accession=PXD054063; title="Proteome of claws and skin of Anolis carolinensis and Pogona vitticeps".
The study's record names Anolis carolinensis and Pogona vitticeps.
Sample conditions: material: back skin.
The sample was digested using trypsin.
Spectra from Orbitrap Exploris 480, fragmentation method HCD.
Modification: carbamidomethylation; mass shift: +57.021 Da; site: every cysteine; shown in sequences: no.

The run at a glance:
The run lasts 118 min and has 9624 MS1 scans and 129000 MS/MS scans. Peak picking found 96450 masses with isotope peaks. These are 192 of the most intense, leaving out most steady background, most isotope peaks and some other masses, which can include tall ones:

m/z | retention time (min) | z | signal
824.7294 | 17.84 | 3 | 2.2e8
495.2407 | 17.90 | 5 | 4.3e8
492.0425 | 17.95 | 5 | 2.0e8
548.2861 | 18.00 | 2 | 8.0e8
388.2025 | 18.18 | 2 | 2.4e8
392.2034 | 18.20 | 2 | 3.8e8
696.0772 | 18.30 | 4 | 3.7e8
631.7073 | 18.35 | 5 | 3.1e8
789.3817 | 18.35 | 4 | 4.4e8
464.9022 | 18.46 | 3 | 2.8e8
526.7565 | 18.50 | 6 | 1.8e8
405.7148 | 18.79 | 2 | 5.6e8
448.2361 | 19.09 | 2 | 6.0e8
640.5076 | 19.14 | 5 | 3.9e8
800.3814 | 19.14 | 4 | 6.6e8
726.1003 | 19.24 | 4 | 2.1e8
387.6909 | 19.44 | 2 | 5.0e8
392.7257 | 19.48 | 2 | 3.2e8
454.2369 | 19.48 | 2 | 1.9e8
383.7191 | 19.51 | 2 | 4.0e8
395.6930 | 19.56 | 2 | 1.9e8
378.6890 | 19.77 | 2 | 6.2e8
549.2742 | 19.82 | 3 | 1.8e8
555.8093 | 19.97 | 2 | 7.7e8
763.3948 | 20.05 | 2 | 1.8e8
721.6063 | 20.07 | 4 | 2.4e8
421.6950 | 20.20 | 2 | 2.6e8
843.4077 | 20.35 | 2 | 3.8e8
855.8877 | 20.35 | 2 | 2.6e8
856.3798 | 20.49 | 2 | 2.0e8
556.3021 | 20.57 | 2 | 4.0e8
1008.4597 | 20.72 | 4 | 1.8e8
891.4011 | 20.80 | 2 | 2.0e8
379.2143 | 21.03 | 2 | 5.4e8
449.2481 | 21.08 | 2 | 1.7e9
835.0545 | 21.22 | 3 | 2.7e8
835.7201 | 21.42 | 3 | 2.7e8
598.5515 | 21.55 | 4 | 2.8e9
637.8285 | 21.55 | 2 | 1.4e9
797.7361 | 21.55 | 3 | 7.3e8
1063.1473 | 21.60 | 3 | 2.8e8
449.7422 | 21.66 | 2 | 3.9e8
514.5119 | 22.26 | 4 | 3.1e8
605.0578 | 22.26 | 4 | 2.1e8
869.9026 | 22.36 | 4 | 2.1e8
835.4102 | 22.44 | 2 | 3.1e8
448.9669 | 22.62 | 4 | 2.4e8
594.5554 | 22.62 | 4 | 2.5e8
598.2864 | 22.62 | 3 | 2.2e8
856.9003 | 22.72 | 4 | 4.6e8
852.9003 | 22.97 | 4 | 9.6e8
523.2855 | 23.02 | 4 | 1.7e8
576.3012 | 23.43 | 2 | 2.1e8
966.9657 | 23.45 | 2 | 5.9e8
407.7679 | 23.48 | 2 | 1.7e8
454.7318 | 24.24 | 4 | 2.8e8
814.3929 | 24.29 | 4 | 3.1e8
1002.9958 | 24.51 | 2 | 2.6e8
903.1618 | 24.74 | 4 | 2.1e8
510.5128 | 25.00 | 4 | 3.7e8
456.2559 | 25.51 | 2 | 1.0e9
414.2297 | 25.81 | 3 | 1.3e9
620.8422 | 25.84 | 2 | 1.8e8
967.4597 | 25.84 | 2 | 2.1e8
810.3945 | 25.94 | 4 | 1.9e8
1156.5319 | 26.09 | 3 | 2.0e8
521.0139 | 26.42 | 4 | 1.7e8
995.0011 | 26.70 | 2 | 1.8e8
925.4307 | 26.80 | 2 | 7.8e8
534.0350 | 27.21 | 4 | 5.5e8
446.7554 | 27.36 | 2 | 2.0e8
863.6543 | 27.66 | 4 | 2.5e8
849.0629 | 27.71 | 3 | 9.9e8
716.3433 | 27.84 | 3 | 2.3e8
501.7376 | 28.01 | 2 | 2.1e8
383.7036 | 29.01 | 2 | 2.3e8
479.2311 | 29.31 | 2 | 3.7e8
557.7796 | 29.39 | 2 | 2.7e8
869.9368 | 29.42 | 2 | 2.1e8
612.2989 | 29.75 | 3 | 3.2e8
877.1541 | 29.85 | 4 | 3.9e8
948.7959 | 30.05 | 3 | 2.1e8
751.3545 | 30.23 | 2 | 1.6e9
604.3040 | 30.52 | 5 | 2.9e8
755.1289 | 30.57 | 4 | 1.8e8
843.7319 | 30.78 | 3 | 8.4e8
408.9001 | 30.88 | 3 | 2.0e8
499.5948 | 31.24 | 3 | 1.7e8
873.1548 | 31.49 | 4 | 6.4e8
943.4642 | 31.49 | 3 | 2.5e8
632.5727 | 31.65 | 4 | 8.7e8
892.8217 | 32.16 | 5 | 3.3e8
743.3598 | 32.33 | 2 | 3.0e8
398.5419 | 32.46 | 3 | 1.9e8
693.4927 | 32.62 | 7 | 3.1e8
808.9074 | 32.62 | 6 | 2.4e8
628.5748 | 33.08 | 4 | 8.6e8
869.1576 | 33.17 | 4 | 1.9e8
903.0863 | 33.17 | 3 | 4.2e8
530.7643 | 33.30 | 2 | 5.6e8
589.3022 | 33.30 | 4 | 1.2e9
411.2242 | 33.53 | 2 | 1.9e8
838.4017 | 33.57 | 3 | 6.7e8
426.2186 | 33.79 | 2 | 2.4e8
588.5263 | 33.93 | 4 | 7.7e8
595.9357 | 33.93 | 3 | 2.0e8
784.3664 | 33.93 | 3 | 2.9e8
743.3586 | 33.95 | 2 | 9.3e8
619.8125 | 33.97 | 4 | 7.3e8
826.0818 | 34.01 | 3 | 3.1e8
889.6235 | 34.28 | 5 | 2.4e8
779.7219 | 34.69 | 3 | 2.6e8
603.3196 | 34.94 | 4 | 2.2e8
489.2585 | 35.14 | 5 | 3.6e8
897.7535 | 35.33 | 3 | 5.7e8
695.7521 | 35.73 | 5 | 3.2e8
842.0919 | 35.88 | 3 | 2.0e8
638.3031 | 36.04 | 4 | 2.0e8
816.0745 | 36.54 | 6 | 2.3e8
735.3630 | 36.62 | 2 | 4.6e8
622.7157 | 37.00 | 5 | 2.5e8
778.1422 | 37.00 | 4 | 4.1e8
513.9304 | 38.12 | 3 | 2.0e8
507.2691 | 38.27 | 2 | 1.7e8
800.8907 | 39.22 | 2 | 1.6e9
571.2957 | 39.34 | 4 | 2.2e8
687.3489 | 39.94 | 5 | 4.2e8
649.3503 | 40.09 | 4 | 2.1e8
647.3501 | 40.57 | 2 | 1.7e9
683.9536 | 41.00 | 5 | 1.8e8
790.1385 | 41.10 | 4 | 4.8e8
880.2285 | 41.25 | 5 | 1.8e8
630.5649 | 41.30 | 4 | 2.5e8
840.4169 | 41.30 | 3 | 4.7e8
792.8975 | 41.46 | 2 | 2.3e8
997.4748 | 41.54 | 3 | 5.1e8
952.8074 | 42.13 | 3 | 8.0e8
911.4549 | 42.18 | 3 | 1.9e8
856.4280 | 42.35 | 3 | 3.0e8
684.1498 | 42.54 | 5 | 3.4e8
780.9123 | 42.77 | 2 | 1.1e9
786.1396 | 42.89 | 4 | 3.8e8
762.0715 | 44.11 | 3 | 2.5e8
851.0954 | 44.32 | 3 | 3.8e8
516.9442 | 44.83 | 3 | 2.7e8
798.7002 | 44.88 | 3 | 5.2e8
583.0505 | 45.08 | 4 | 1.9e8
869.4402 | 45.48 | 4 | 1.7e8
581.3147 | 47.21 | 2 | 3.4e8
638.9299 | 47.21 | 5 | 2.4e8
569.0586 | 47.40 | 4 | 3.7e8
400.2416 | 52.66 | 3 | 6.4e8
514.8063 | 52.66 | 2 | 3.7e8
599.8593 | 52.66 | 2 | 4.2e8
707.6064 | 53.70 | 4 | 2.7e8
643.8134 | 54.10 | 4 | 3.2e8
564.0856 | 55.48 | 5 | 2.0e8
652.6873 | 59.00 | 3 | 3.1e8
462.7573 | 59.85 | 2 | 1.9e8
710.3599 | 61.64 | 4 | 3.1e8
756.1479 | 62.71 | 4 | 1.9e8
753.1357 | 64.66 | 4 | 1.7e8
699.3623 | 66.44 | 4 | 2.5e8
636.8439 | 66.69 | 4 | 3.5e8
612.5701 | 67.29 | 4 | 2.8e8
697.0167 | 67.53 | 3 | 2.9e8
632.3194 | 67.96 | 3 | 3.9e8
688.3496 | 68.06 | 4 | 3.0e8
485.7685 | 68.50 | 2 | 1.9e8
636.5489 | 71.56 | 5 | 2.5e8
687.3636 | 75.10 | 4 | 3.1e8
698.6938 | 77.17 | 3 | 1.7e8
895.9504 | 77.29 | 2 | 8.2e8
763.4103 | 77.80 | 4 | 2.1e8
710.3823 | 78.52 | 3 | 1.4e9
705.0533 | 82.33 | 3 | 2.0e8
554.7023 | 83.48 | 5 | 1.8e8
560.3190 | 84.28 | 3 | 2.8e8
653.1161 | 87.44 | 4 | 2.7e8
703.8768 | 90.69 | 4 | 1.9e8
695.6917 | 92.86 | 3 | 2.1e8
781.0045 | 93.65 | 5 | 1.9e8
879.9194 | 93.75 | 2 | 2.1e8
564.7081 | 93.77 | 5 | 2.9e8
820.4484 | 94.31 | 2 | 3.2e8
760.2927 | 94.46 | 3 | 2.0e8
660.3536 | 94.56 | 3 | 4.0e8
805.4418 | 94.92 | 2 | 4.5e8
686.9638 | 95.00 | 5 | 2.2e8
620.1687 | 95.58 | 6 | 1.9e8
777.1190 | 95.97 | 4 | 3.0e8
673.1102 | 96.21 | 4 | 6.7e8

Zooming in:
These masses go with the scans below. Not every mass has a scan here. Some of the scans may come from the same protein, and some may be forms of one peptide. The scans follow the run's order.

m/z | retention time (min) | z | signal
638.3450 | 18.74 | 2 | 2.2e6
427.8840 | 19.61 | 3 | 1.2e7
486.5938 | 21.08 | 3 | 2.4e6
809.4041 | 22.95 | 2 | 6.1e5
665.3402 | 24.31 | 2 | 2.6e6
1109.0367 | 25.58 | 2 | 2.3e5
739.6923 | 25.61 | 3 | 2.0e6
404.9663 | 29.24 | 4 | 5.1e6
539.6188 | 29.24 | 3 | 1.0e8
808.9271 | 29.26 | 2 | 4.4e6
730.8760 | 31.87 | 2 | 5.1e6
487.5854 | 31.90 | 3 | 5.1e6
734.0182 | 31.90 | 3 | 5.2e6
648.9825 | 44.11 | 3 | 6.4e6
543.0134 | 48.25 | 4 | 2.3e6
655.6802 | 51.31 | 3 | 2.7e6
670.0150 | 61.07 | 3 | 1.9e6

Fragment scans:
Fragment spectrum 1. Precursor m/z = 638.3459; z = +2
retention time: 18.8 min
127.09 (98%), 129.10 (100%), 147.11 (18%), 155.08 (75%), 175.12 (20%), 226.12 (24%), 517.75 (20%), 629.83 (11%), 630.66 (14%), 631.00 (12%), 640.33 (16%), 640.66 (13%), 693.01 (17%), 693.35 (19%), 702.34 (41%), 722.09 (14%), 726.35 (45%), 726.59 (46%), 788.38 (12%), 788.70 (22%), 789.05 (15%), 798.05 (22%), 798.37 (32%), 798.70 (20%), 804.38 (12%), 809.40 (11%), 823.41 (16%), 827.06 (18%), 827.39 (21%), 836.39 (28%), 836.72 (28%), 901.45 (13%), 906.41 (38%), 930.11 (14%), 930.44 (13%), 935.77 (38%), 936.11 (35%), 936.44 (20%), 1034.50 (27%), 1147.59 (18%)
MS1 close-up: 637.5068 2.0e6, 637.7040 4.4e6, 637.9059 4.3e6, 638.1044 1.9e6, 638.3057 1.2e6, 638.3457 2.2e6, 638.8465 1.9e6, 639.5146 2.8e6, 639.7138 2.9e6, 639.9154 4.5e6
Proposed peptide: KLKGTEDELDK - tentative / KLKGTEDEVEK - doubtful
Peak labels under the best match: 129.10 -> y1-H2O, 906.41 -> y8, 1034.50 -> y9, 517.75 -> y9²⁺, 147.11 -> y1, 1147.59 -> y10, 629.83 -> precursor-NH3²⁺

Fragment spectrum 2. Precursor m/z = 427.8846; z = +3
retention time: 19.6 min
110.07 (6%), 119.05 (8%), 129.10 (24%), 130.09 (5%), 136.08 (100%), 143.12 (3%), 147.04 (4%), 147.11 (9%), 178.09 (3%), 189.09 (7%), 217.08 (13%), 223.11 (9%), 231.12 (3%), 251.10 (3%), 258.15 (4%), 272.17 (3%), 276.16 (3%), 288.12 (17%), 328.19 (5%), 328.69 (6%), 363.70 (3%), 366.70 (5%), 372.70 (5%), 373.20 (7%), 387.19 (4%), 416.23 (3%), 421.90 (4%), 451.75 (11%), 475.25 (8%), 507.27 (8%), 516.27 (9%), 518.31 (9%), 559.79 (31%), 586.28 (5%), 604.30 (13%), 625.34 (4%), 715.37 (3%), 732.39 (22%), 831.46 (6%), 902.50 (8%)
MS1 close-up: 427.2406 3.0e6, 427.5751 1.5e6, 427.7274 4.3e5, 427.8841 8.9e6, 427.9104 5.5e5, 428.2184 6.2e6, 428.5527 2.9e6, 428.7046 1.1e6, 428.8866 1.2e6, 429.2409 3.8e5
Proposed peptide: YSEAVKEAQEK - confident
Peak labels: 136.08 -> imm(Y), 559.79 -> y10²⁺, 129.10 -> y1-H2O, 732.39 -> y6, 288.12 -> int(SEA), 604.30 -> y5, 217.08 -> int(SE), 451.75 -> y8²⁺, 223.11 -> a2, 147.11 -> y1, 516.27 -> y9²⁺, 902.50 -> y8, 507.27 -> y9-H2O²⁺, 475.25 -> y4, 189.09 -> int(SE-CO), 831.46 -> y7, 586.28 -> y5-H2O, 366.70 -> y6²⁺, 130.09 -> y1-NH3, 258.15 -> y2-H2O, 387.19 -> y3-NH3, 251.10 -> b2, 276.16 -> y2, 715.37 -> y6-NH3, 416.23 -> y7²⁺

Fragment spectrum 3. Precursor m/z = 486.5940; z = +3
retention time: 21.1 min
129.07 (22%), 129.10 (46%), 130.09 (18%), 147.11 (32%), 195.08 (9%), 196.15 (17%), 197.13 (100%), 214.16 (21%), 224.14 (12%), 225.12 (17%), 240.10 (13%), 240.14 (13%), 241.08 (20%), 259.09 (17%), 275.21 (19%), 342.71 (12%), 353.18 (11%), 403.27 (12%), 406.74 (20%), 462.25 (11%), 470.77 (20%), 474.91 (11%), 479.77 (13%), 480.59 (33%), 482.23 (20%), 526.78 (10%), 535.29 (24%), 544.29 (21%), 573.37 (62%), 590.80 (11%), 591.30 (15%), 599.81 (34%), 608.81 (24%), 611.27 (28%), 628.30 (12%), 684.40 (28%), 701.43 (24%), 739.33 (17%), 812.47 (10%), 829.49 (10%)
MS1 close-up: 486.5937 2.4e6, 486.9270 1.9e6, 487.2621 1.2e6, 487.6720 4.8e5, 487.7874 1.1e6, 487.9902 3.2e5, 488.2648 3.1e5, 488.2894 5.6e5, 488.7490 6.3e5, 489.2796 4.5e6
Proposed peptide: QLEEEQQGLQKK - confident
Peak labels: 573.37 -> y5, 129.10 -> y1-H2O, 599.81 -> y10-H2O²⁺, 480.59 -> precursor-H2O³⁺, 147.11 -> y1, 611.27 -> b5-H2O, 684.40 -> y6-NH3, 701.43 -> y6, 608.81 -> y10²⁺, 535.29 -> y9-H2O²⁺, 214.16 -> a2, 544.29 -> y9²⁺, 241.08 -> int(EE-H2O), 406.74 -> y7-NH3²⁺, 470.77 -> y8-H2O²⁺, 482.23 -> b4-H2O, 275.21 -> y2, 130.09 -> y1-NH3, 225.12 -> b2-NH3, 739.33 -> b6-H2O, 259.09 -> int(EE), 479.77 -> y8²⁺, 224.14 -> b2-H2O, 342.71 -> y6-NH3²⁺, 403.27 -> y3, 353.18 -> b3-H2O, 829.49 -> y7, 812.47 -> y7-NH3

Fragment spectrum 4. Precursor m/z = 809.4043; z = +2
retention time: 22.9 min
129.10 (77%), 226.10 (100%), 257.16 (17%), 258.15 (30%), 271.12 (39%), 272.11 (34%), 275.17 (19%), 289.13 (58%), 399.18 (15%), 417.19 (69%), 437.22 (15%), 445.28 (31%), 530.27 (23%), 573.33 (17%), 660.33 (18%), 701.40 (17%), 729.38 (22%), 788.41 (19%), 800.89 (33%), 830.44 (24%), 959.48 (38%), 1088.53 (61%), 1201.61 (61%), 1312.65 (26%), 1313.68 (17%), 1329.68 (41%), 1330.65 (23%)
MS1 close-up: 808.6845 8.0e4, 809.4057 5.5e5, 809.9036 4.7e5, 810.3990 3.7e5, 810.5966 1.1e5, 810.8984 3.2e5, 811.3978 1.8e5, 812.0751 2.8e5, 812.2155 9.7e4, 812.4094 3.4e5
Proposed peptide: CKQLEEEQQGLQK - confident
Peak labels: 129.10 -> y1-H2O, 417.19 -> b3, 1201.61 -> y10, 1088.53 -> y9, 289.13 -> b2, 1329.68 -> y11, 271.12 -> b2-H2O, 959.48 -> y8, 272.11 -> b2-NH3, 800.89 -> precursor-NH3²⁺, 445.28 -> y4, 258.15 -> y2-NH3, 1312.65 -> y11-NH3, 830.44 -> y7, 530.27 -> b4, 729.38 -> y12²⁺, 275.17 -> y2, 257.16 -> y2-H2O, 573.33 -> y5, 701.40 -> y6, 399.18 -> b3-H2O

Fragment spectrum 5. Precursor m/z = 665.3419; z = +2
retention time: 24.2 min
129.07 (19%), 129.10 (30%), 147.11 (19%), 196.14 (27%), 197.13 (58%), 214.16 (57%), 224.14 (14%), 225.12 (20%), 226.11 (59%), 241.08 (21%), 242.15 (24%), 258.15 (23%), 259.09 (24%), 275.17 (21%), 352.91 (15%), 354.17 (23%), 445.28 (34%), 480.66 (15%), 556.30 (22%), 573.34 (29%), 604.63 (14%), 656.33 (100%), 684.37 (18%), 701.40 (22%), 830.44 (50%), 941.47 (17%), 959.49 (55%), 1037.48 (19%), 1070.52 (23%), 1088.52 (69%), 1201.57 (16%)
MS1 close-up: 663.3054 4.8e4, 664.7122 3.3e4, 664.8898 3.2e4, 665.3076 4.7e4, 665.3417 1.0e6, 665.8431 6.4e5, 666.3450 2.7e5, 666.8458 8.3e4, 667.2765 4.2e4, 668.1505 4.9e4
Relative to scan 3, this peptide measures about 128.09 Da lighter. Shared peaks include scan 3's y1. Shifted by that mass: that scan's y3 to 275.17 (y2 here), y5 to 445.28 (y4 here), y6 to 573.34 (y5 here), y7 to 701.40 (y6 here).
Proposed peptide: QLEEEQQGLQK - confident
Peak labels: 656.33 -> precursor-H2O²⁺, 1088.52 -> y9, 214.16 -> a2, 959.49 -> y8, 830.44 -> y7, 445.28 -> y4, 129.10 -> y1-H2O, 573.34 -> y5, 259.09 -> int(EE), 242.15 -> b2, 1070.52 -> y9-H2O, 258.15 -> y2-NH3, 354.17 -> b3-NH3, 556.30 -> y5-NH3, 701.40 -> y6, 275.17 -> y2, 241.08 -> int(EE-H2O), 225.12 -> b2-NH3, 147.11 -> y1, 1037.48 -> b9-H2O, 684.37 -> y6-NH3, 941.47 -> y8-H2O, 224.14 -> b2-H2O

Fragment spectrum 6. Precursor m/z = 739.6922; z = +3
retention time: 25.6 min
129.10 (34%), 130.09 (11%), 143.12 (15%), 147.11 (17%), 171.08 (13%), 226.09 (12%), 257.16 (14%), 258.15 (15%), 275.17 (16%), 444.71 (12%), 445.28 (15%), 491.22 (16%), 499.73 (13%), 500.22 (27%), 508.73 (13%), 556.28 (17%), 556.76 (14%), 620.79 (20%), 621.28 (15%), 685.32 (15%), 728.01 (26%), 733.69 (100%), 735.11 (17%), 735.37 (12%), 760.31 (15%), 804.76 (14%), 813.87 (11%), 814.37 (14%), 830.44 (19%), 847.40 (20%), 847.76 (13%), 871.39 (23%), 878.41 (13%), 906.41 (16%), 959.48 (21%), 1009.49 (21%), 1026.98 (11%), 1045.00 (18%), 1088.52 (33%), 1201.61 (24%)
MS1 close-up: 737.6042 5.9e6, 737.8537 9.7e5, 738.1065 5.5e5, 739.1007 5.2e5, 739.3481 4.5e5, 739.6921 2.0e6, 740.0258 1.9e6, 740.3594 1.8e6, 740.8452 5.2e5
Against scan 4, this peptide measures about 599.26 Da heavier. The peaks in common include that scan's y2, y4, y7, y8, y9 and y10.
Proposed peptide: QAEDRCKQLEEEQQGLQK - confident
Peak labels: 733.69 -> precursor-H2O³⁺, 129.10 -> y1-H2O, 1088.52 -> y9, 500.22 -> b8-NH3²⁺, 1201.61 -> y10, 871.39 -> b7-NH3, 1009.49 -> y16²⁺, 959.48 -> y8, 620.79 -> b10-H2O²⁺, 830.44 -> y7, 1045.00 -> y17²⁺, 147.11 -> y1, 556.28 -> b9-H2O²⁺, 906.41 -> b15-H2O²⁺, 275.17 -> y2, 258.15 -> y2-NH3, 621.28 -> b10-NH3²⁺, 685.32 -> b11-H2O²⁺, 760.31 -> b6, 445.28 -> y4, 814.37 -> b13-H2O²⁺ 13C, 257.16 -> y2-H2O, 556.76 -> b9-NH3²⁺, 499.73 -> b8-H2O²⁺, 508.73 -> b8²⁺, 444.71 -> b7²⁺, 813.87 -> b13-H2O²⁺, 1026.98 -> b17-H2O²⁺, 130.09 -> y1-NH3

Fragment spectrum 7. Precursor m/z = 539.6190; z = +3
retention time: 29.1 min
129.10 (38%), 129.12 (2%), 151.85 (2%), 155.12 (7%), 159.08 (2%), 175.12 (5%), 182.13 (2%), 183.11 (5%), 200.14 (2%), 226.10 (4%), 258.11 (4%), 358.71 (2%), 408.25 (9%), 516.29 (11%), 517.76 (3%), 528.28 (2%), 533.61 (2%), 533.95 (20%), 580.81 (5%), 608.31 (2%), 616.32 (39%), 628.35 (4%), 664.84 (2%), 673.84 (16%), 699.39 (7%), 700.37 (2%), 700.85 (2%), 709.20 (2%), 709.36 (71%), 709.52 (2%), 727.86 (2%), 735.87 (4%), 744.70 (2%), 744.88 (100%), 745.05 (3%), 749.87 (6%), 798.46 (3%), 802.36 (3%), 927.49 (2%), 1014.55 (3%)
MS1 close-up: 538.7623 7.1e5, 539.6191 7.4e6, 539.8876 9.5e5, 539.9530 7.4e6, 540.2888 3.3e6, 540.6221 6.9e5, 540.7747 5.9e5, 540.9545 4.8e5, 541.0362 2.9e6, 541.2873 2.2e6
Proposed peptide: KAADAESEVASLNRR - confident
Peak labels: 744.88 -> y14²⁺, 709.36 -> y13²⁺, 616.32 -> y11²⁺, 533.95 -> precursor-NH3³⁺, 673.84 -> y12²⁺, 516.29 -> y9²⁺, 408.25 -> y7²⁺, 699.39 -> y6-NH3, 175.12 -> y1, 580.81 -> y10²⁺, 183.11 -> b2-NH3, 628.35 -> y5-NH3, 258.11 -> int(AAD), 735.87 -> y14-H2O²⁺, 798.46 -> y7-NH3, 802.36 -> b8, 927.49 -> y8-NH3, 700.85 -> y13-NH3²⁺, 182.13 -> b2-H2O, 200.14 -> b2, 129.12 -> imm(R), 533.61 -> precursor-H2O³⁺, 159.08 -> int(AS), 358.71 -> y6²⁺, 664.84 -> y12-H2O²⁺

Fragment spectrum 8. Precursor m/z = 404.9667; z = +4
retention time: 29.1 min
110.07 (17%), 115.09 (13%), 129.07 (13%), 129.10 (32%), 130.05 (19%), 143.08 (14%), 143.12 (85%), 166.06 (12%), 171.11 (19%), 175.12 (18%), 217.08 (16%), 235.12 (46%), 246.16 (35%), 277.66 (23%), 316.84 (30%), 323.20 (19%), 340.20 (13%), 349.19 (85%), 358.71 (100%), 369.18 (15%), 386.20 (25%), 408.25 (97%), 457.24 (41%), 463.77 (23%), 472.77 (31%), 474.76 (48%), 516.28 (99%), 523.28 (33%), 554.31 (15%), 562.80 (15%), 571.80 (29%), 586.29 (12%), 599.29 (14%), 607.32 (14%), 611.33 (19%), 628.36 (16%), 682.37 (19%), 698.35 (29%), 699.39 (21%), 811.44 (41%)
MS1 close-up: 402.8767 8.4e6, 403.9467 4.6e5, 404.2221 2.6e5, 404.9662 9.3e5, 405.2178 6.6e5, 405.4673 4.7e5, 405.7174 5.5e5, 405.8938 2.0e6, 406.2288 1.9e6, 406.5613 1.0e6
Same neutral mass as scan 7, at another charge and at about the same time. Shared peaks include that scan's y1, y6²⁺, y7²⁺ and y9²⁺.
Proposed peptide: KAADAESEVASLNRR - confident
Peak labels: 358.71 -> y6²⁺, 516.28 -> y9²⁺, 408.25 -> y7²⁺, 143.12 -> int(VA-CO), 457.24 -> b5, 472.77 -> y8²⁺, 571.80 -> y10-H2O²⁺, 386.20 -> b4, 463.77 -> y8-H2O²⁺, 699.39 -> y6-NH3, 323.20 -> y5²⁺, 171.11 -> int(VA), 175.12 -> y1, 217.08 -> int(ES), 628.36 -> y5-NH3, 369.18 -> b4-NH3, 143.08 -> int(AA), 607.32 -> y11-H2O²⁺, 115.09 -> int(AA-CO), 586.29 -> b6

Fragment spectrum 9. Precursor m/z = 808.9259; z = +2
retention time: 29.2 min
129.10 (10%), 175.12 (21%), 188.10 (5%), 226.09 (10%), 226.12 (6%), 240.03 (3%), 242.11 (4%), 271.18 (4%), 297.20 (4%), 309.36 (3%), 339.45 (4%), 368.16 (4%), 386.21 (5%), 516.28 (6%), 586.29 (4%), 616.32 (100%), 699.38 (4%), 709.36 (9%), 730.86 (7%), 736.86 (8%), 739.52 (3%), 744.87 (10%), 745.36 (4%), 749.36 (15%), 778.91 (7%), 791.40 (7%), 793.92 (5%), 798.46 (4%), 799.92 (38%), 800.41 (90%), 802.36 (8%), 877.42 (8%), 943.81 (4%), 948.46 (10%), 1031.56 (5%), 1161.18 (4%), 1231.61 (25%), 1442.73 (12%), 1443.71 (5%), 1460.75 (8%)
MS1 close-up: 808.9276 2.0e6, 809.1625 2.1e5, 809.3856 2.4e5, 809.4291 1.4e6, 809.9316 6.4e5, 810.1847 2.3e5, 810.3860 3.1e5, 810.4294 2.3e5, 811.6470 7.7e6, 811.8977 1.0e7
The same neutral mass as scan 8, in a different charge state and at about the same time. Recurring here: scan 8's b4, b6, y1 and y9²⁺.
Proposed peptide: KAADAESEVASLNRR - confident
Peak labels: 616.32 -> y11²⁺, 800.41 -> precursor-NH3²⁺, 799.92 -> precursor-H2O²⁺, 175.12 -> y1, 1442.73 -> b14, 744.87 -> y14²⁺, 709.36 -> y13²⁺, 802.36 -> b8, 516.28 -> y9²⁺, 1031.56 -> y9, 386.21 -> b4, 586.29 -> b6, 699.38 -> y6-NH3, 798.46 -> y7-NH3, 271.18 -> b3

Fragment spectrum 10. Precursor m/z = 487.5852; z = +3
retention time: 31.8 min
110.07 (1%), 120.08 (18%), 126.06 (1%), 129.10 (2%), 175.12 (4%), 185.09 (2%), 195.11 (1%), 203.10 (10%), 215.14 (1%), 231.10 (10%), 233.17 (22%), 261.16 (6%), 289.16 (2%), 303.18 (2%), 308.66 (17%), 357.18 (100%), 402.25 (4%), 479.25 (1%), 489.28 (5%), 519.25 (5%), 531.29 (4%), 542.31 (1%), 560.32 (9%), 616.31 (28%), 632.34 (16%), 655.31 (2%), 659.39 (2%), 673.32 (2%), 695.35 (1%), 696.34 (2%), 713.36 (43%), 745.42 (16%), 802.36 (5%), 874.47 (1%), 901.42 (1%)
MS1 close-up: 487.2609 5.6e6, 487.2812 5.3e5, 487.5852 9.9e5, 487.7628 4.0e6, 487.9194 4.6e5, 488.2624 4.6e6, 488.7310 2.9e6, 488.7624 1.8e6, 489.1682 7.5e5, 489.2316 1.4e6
Proposed peptide: KAADAESEVASLNR - fairly confident
Peak labels: 560.32 -> y5, 489.28 -> y4, 802.36 -> b8, 175.12 -> y1, 402.25 -> y3, 659.39 -> y6, 655.31 -> b7-H2O, 185.09 -> b4-NH3²⁺, 289.16 -> y2, 673.32 -> b7, 901.42 -> b9, 542.31 -> y5-H2O

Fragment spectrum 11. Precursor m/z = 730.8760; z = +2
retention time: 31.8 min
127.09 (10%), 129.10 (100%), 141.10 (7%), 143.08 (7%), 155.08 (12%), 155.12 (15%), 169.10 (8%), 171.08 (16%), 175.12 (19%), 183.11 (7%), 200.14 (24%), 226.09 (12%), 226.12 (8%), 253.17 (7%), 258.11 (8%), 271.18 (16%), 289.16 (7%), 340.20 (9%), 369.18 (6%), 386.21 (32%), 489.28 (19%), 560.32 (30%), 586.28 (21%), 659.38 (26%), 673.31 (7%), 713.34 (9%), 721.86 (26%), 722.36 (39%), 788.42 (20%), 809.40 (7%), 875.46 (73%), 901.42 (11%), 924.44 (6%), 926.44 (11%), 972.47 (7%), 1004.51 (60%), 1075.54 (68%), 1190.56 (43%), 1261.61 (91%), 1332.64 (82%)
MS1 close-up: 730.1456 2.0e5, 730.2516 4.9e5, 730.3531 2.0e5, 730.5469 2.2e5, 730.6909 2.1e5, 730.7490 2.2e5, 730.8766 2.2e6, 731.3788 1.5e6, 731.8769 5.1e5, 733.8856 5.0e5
Same neutral mass as scan 10, at another charge and at about the same time. The peaks in common include scan 10's b7, b9, y1, y2, y4, y5 and y6.
Proposed peptide: KAADAESEVASLNR - confident
Peak labels: 1261.61 -> y12, 1332.64 -> y13, 875.46 -> y8, 1075.54 -> y10, 1004.51 -> y9, 1190.56 -> y11, 722.36 -> precursor-NH3²⁺, 386.21 -> b4, 560.32 -> y5, 659.38 -> y6, 721.86 -> precursor-H2O²⁺, 200.14 -> b2, 586.28 -> b6, 788.42 -> y7, 175.12 -> y1, 489.28 -> y4, 271.18 -> b3, 901.42 -> b9, 258.11 -> int(AAD), 289.16 -> y2, 143.08 -> int(AA), 253.17 -> b3-H2O, 972.47 -> b10, 183.11 -> b2-NH3, 673.31 -> b7, 369.18 -> b4-NH3

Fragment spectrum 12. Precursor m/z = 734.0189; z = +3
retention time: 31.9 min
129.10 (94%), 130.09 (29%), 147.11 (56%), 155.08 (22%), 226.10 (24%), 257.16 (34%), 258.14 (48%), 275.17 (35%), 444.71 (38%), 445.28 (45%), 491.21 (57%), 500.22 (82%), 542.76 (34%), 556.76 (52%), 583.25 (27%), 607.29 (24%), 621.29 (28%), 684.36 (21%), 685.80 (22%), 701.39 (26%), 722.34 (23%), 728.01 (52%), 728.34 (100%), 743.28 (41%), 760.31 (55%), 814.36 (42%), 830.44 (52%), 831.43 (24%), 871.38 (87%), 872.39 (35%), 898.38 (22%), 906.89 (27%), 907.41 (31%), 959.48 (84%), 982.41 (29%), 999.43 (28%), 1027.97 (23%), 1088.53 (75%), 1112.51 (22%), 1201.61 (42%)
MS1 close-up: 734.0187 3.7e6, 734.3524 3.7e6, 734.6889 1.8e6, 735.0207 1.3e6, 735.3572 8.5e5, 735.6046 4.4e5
Compared with scan 6, this peptide measures about 17.02 Da lighter. The peaks in common include that scan's y1, y2, y4, y7, y8, y9 and y10. Shifted by that mass, divided by the ion's charge: that scan's b6 to 743.28, b8²⁺ to 500.22.
Proposed peptide: [Gln->pyro-Glu]-QAEDRCKQLEEEQQGLQK - confident
Peak labels: 728.34 -> precursor-NH3³⁺, 129.10 -> y1-H2O, 871.38 -> b7, 959.48 -> y8, 500.22 -> b8²⁺, 1088.53 -> y9, 491.21 -> b8-H2O²⁺, 147.11 -> y1, 830.44 -> y7, 556.76 -> b9²⁺, 728.01 -> precursor-H2O³⁺, 258.14 -> y2-NH3, 445.28 -> y4, 1201.61 -> y10, 814.36 -> b13²⁺, 743.28 -> b6, 275.17 -> y2, 257.16 -> y2-H2O, 982.41 -> b8-NH3, 130.09 -> y1-NH3, 999.43 -> b8, 621.29 -> b10²⁺, 583.25 -> b5, 906.89 -> b15²⁺, 701.39 -> y6, 155.08 -> a2, 1112.51 -> b9, 685.80 -> b11²⁺, 898.38 -> b15-NH3²⁺, 684.36 -> y6-NH3

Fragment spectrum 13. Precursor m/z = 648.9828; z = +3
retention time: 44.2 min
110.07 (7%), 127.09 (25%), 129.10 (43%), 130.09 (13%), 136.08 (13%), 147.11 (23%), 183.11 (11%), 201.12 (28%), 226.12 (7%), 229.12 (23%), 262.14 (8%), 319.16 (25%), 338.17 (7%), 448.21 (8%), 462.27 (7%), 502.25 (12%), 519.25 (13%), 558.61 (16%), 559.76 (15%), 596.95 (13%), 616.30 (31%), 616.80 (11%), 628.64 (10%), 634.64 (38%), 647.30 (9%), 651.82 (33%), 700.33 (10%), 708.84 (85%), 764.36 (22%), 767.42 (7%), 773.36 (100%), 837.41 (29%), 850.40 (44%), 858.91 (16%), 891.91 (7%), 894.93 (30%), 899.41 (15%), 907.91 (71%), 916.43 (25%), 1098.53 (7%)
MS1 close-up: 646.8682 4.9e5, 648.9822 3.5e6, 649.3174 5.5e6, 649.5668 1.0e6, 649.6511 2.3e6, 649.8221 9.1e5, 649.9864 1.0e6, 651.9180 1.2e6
Proposed peptide: LDK[Carbamyl]ENAIDRAEQAEGDK - fairly confident
Peak labels: 773.36 -> y14²⁺, 708.84 -> y13²⁺, 907.91 -> y16-NH3²⁺, 850.40 -> y15-NH3²⁺, 129.10 -> y1-H2O, 651.82 -> y12²⁺, 616.30 -> y11²⁺, 201.12 -> a2, 319.16 -> y3, 916.43 -> y16²⁺, 229.12 -> b2, 147.11 -> y1, 764.36 -> y14-H2O²⁺, 858.91 -> y15²⁺, 559.76 -> y10²⁺, 130.09 -> y1-NH3, 519.25 -> y5, 502.25 -> y9²⁺, 700.33 -> y13-NH3²⁺, 647.30 -> y6, 262.14 -> y2, 448.21 -> y4

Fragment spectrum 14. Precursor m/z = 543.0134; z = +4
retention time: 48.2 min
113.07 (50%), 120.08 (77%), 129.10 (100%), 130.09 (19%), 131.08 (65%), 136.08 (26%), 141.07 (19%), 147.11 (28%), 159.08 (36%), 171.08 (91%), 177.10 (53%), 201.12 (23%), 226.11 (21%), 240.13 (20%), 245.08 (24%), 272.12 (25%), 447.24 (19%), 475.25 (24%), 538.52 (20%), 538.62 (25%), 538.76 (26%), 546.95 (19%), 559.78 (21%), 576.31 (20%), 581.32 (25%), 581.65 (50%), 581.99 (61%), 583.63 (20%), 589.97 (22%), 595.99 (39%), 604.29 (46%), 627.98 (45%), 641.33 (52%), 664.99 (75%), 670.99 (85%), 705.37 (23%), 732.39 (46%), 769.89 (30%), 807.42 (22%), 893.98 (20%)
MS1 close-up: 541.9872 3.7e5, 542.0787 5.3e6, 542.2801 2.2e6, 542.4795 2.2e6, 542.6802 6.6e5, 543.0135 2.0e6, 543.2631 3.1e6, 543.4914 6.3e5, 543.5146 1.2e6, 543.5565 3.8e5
Against scan 2, the neutral mass is about 887.39 Da heavier. The peaks in common include scan 2's y1, y4, y5, y6 and y10²⁺.
Proposed peptide: GTEDEVEKYSEAVKEAQEK - confident
Peak labels: 129.10 -> y1-H2O, 670.99 -> y17³⁺, 131.08 -> a2, 641.33 -> y11²⁺, 732.39 -> y6, 604.29 -> y5, 627.98 -> y16³⁺, 159.08 -> b2, 769.89 -> y13²⁺, 147.11 -> y1, 538.76 -> precursor-NH3⁴⁺, 136.08 -> imm(Y), 245.08 -> int(ED), 475.25 -> y4, 705.37 -> y12²⁺, 559.78 -> y10²⁺, 538.52 -> precursor-H2O⁴⁺, 141.07 -> b2-H2O, 130.09 -> y1-NH3

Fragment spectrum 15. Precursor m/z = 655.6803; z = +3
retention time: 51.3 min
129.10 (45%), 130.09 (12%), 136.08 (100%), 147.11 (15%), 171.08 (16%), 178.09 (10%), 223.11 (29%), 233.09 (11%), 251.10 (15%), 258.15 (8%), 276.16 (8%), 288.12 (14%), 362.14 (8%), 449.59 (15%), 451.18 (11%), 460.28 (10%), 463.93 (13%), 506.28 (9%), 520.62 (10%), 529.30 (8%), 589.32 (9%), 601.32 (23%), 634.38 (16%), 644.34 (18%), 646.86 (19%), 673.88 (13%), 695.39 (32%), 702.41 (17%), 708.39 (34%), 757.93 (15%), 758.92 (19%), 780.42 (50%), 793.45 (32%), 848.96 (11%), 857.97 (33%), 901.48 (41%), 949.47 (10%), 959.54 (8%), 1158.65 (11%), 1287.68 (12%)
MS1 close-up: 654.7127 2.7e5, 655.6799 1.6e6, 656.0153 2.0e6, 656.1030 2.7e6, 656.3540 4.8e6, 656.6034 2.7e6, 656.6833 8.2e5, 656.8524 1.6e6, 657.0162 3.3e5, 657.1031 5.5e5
Against scan 2, this peptide measures about 683.39 Da heavier. Shared peaks include that scan's b2, y1 and y2. Moved by the same mass, divided by the ion's charge: scan 2's y4 to 1158.65 (y10 here), y5 to 1287.68 (y11 here), y6²⁺ to 708.39 (y12²⁺ here), y7²⁺ to 757.93 (y13²⁺ here), y8²⁺ to 793.45 (y14²⁺ here).
Proposed peptide: YSEAVKEAQEKLELAEK - confident
Peak labels: 136.08 -> imm(Y), 129.10 -> y1-H2O, 901.48 -> y16²⁺, 708.39 -> y12²⁺, 857.97 -> y15²⁺, 793.45 -> y14²⁺, 223.11 -> a2, 601.32 -> y16³⁺, 644.34 -> y11²⁺, 702.41 -> y6, 251.10 -> b2, 757.93 -> y13²⁺, 147.11 -> y1, 288.12 -> int(SEA), 1287.68 -> y11, 130.09 -> y1-NH3, 451.18 -> b4, 233.09 -> b2-H2O, 848.96 -> y15-H2O²⁺, 1158.65 -> y10, 460.28 -> y4, 589.32 -> y5, 959.54 -> y8, 529.30 -> y14³⁺, 258.15 -> y2-H2O, 276.16 -> y2, 362.14 -> b3-H2O

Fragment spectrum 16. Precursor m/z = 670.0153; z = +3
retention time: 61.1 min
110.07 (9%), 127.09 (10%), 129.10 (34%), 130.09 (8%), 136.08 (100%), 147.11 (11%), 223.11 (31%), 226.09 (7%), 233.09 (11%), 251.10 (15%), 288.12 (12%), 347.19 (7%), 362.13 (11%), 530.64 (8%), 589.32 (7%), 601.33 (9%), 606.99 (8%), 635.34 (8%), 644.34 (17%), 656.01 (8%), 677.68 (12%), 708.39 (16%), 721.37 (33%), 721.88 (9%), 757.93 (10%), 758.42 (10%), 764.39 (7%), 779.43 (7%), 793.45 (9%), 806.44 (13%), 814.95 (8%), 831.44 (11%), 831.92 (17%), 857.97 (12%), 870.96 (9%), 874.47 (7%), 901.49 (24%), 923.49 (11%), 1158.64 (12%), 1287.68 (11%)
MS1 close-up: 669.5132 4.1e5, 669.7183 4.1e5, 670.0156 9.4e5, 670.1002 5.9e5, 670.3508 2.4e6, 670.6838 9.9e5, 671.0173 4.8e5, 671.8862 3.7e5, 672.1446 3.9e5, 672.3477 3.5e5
Proposed peptide: unidentified

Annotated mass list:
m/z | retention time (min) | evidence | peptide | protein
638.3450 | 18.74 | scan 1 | KLKGTEDELDK (uncertain) | -
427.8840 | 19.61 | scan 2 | YSEAVKEAQEK | TPM2
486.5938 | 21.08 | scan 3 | QLEEEQQGLQKK | TPM2
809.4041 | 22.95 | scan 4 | CKQLEEEQQGLQK | TPM2
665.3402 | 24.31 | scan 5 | QLEEEQQGLQK | TPM2
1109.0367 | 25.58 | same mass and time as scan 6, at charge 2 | QAEDRCKQLEEEQQGLQK | TPM2
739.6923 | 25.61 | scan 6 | QAEDRCKQLEEEQQGLQK | TPM2
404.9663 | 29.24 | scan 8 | KAADAESEVASLNRR | TPM2
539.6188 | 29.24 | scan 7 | KAADAESEVASLNRR | TPM2
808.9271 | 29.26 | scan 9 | KAADAESEVASLNRR | TPM2
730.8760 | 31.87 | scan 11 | KAADAESEVASLNR | TPM2
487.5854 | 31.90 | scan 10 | KAADAESEVASLNR | TPM2
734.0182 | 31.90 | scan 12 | [Gln->pyro-Glu]-QAEDRCKQLEEEQQGLQK | TPM2
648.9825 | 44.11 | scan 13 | LDK[Carbamyl]ENAIDRAEQAEGDK | TPM2
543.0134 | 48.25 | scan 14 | GTEDEVEKYSEAVKEAQEK | TPM2
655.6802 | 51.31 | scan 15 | YSEAVKEAQEKLELAEK | TPM2
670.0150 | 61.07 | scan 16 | unknown | -

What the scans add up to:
- Scans 2, 3, 4, 5, 6, 7, 8, 9, 10, 11, 12, 13, 14 and 15: 10 peptides of Tropomyosin beta chain isoform X4 (TPM2, A0ABM5FUX8). These scans cover residues 13-29, 31-49 and 52-91 of its 284 residues.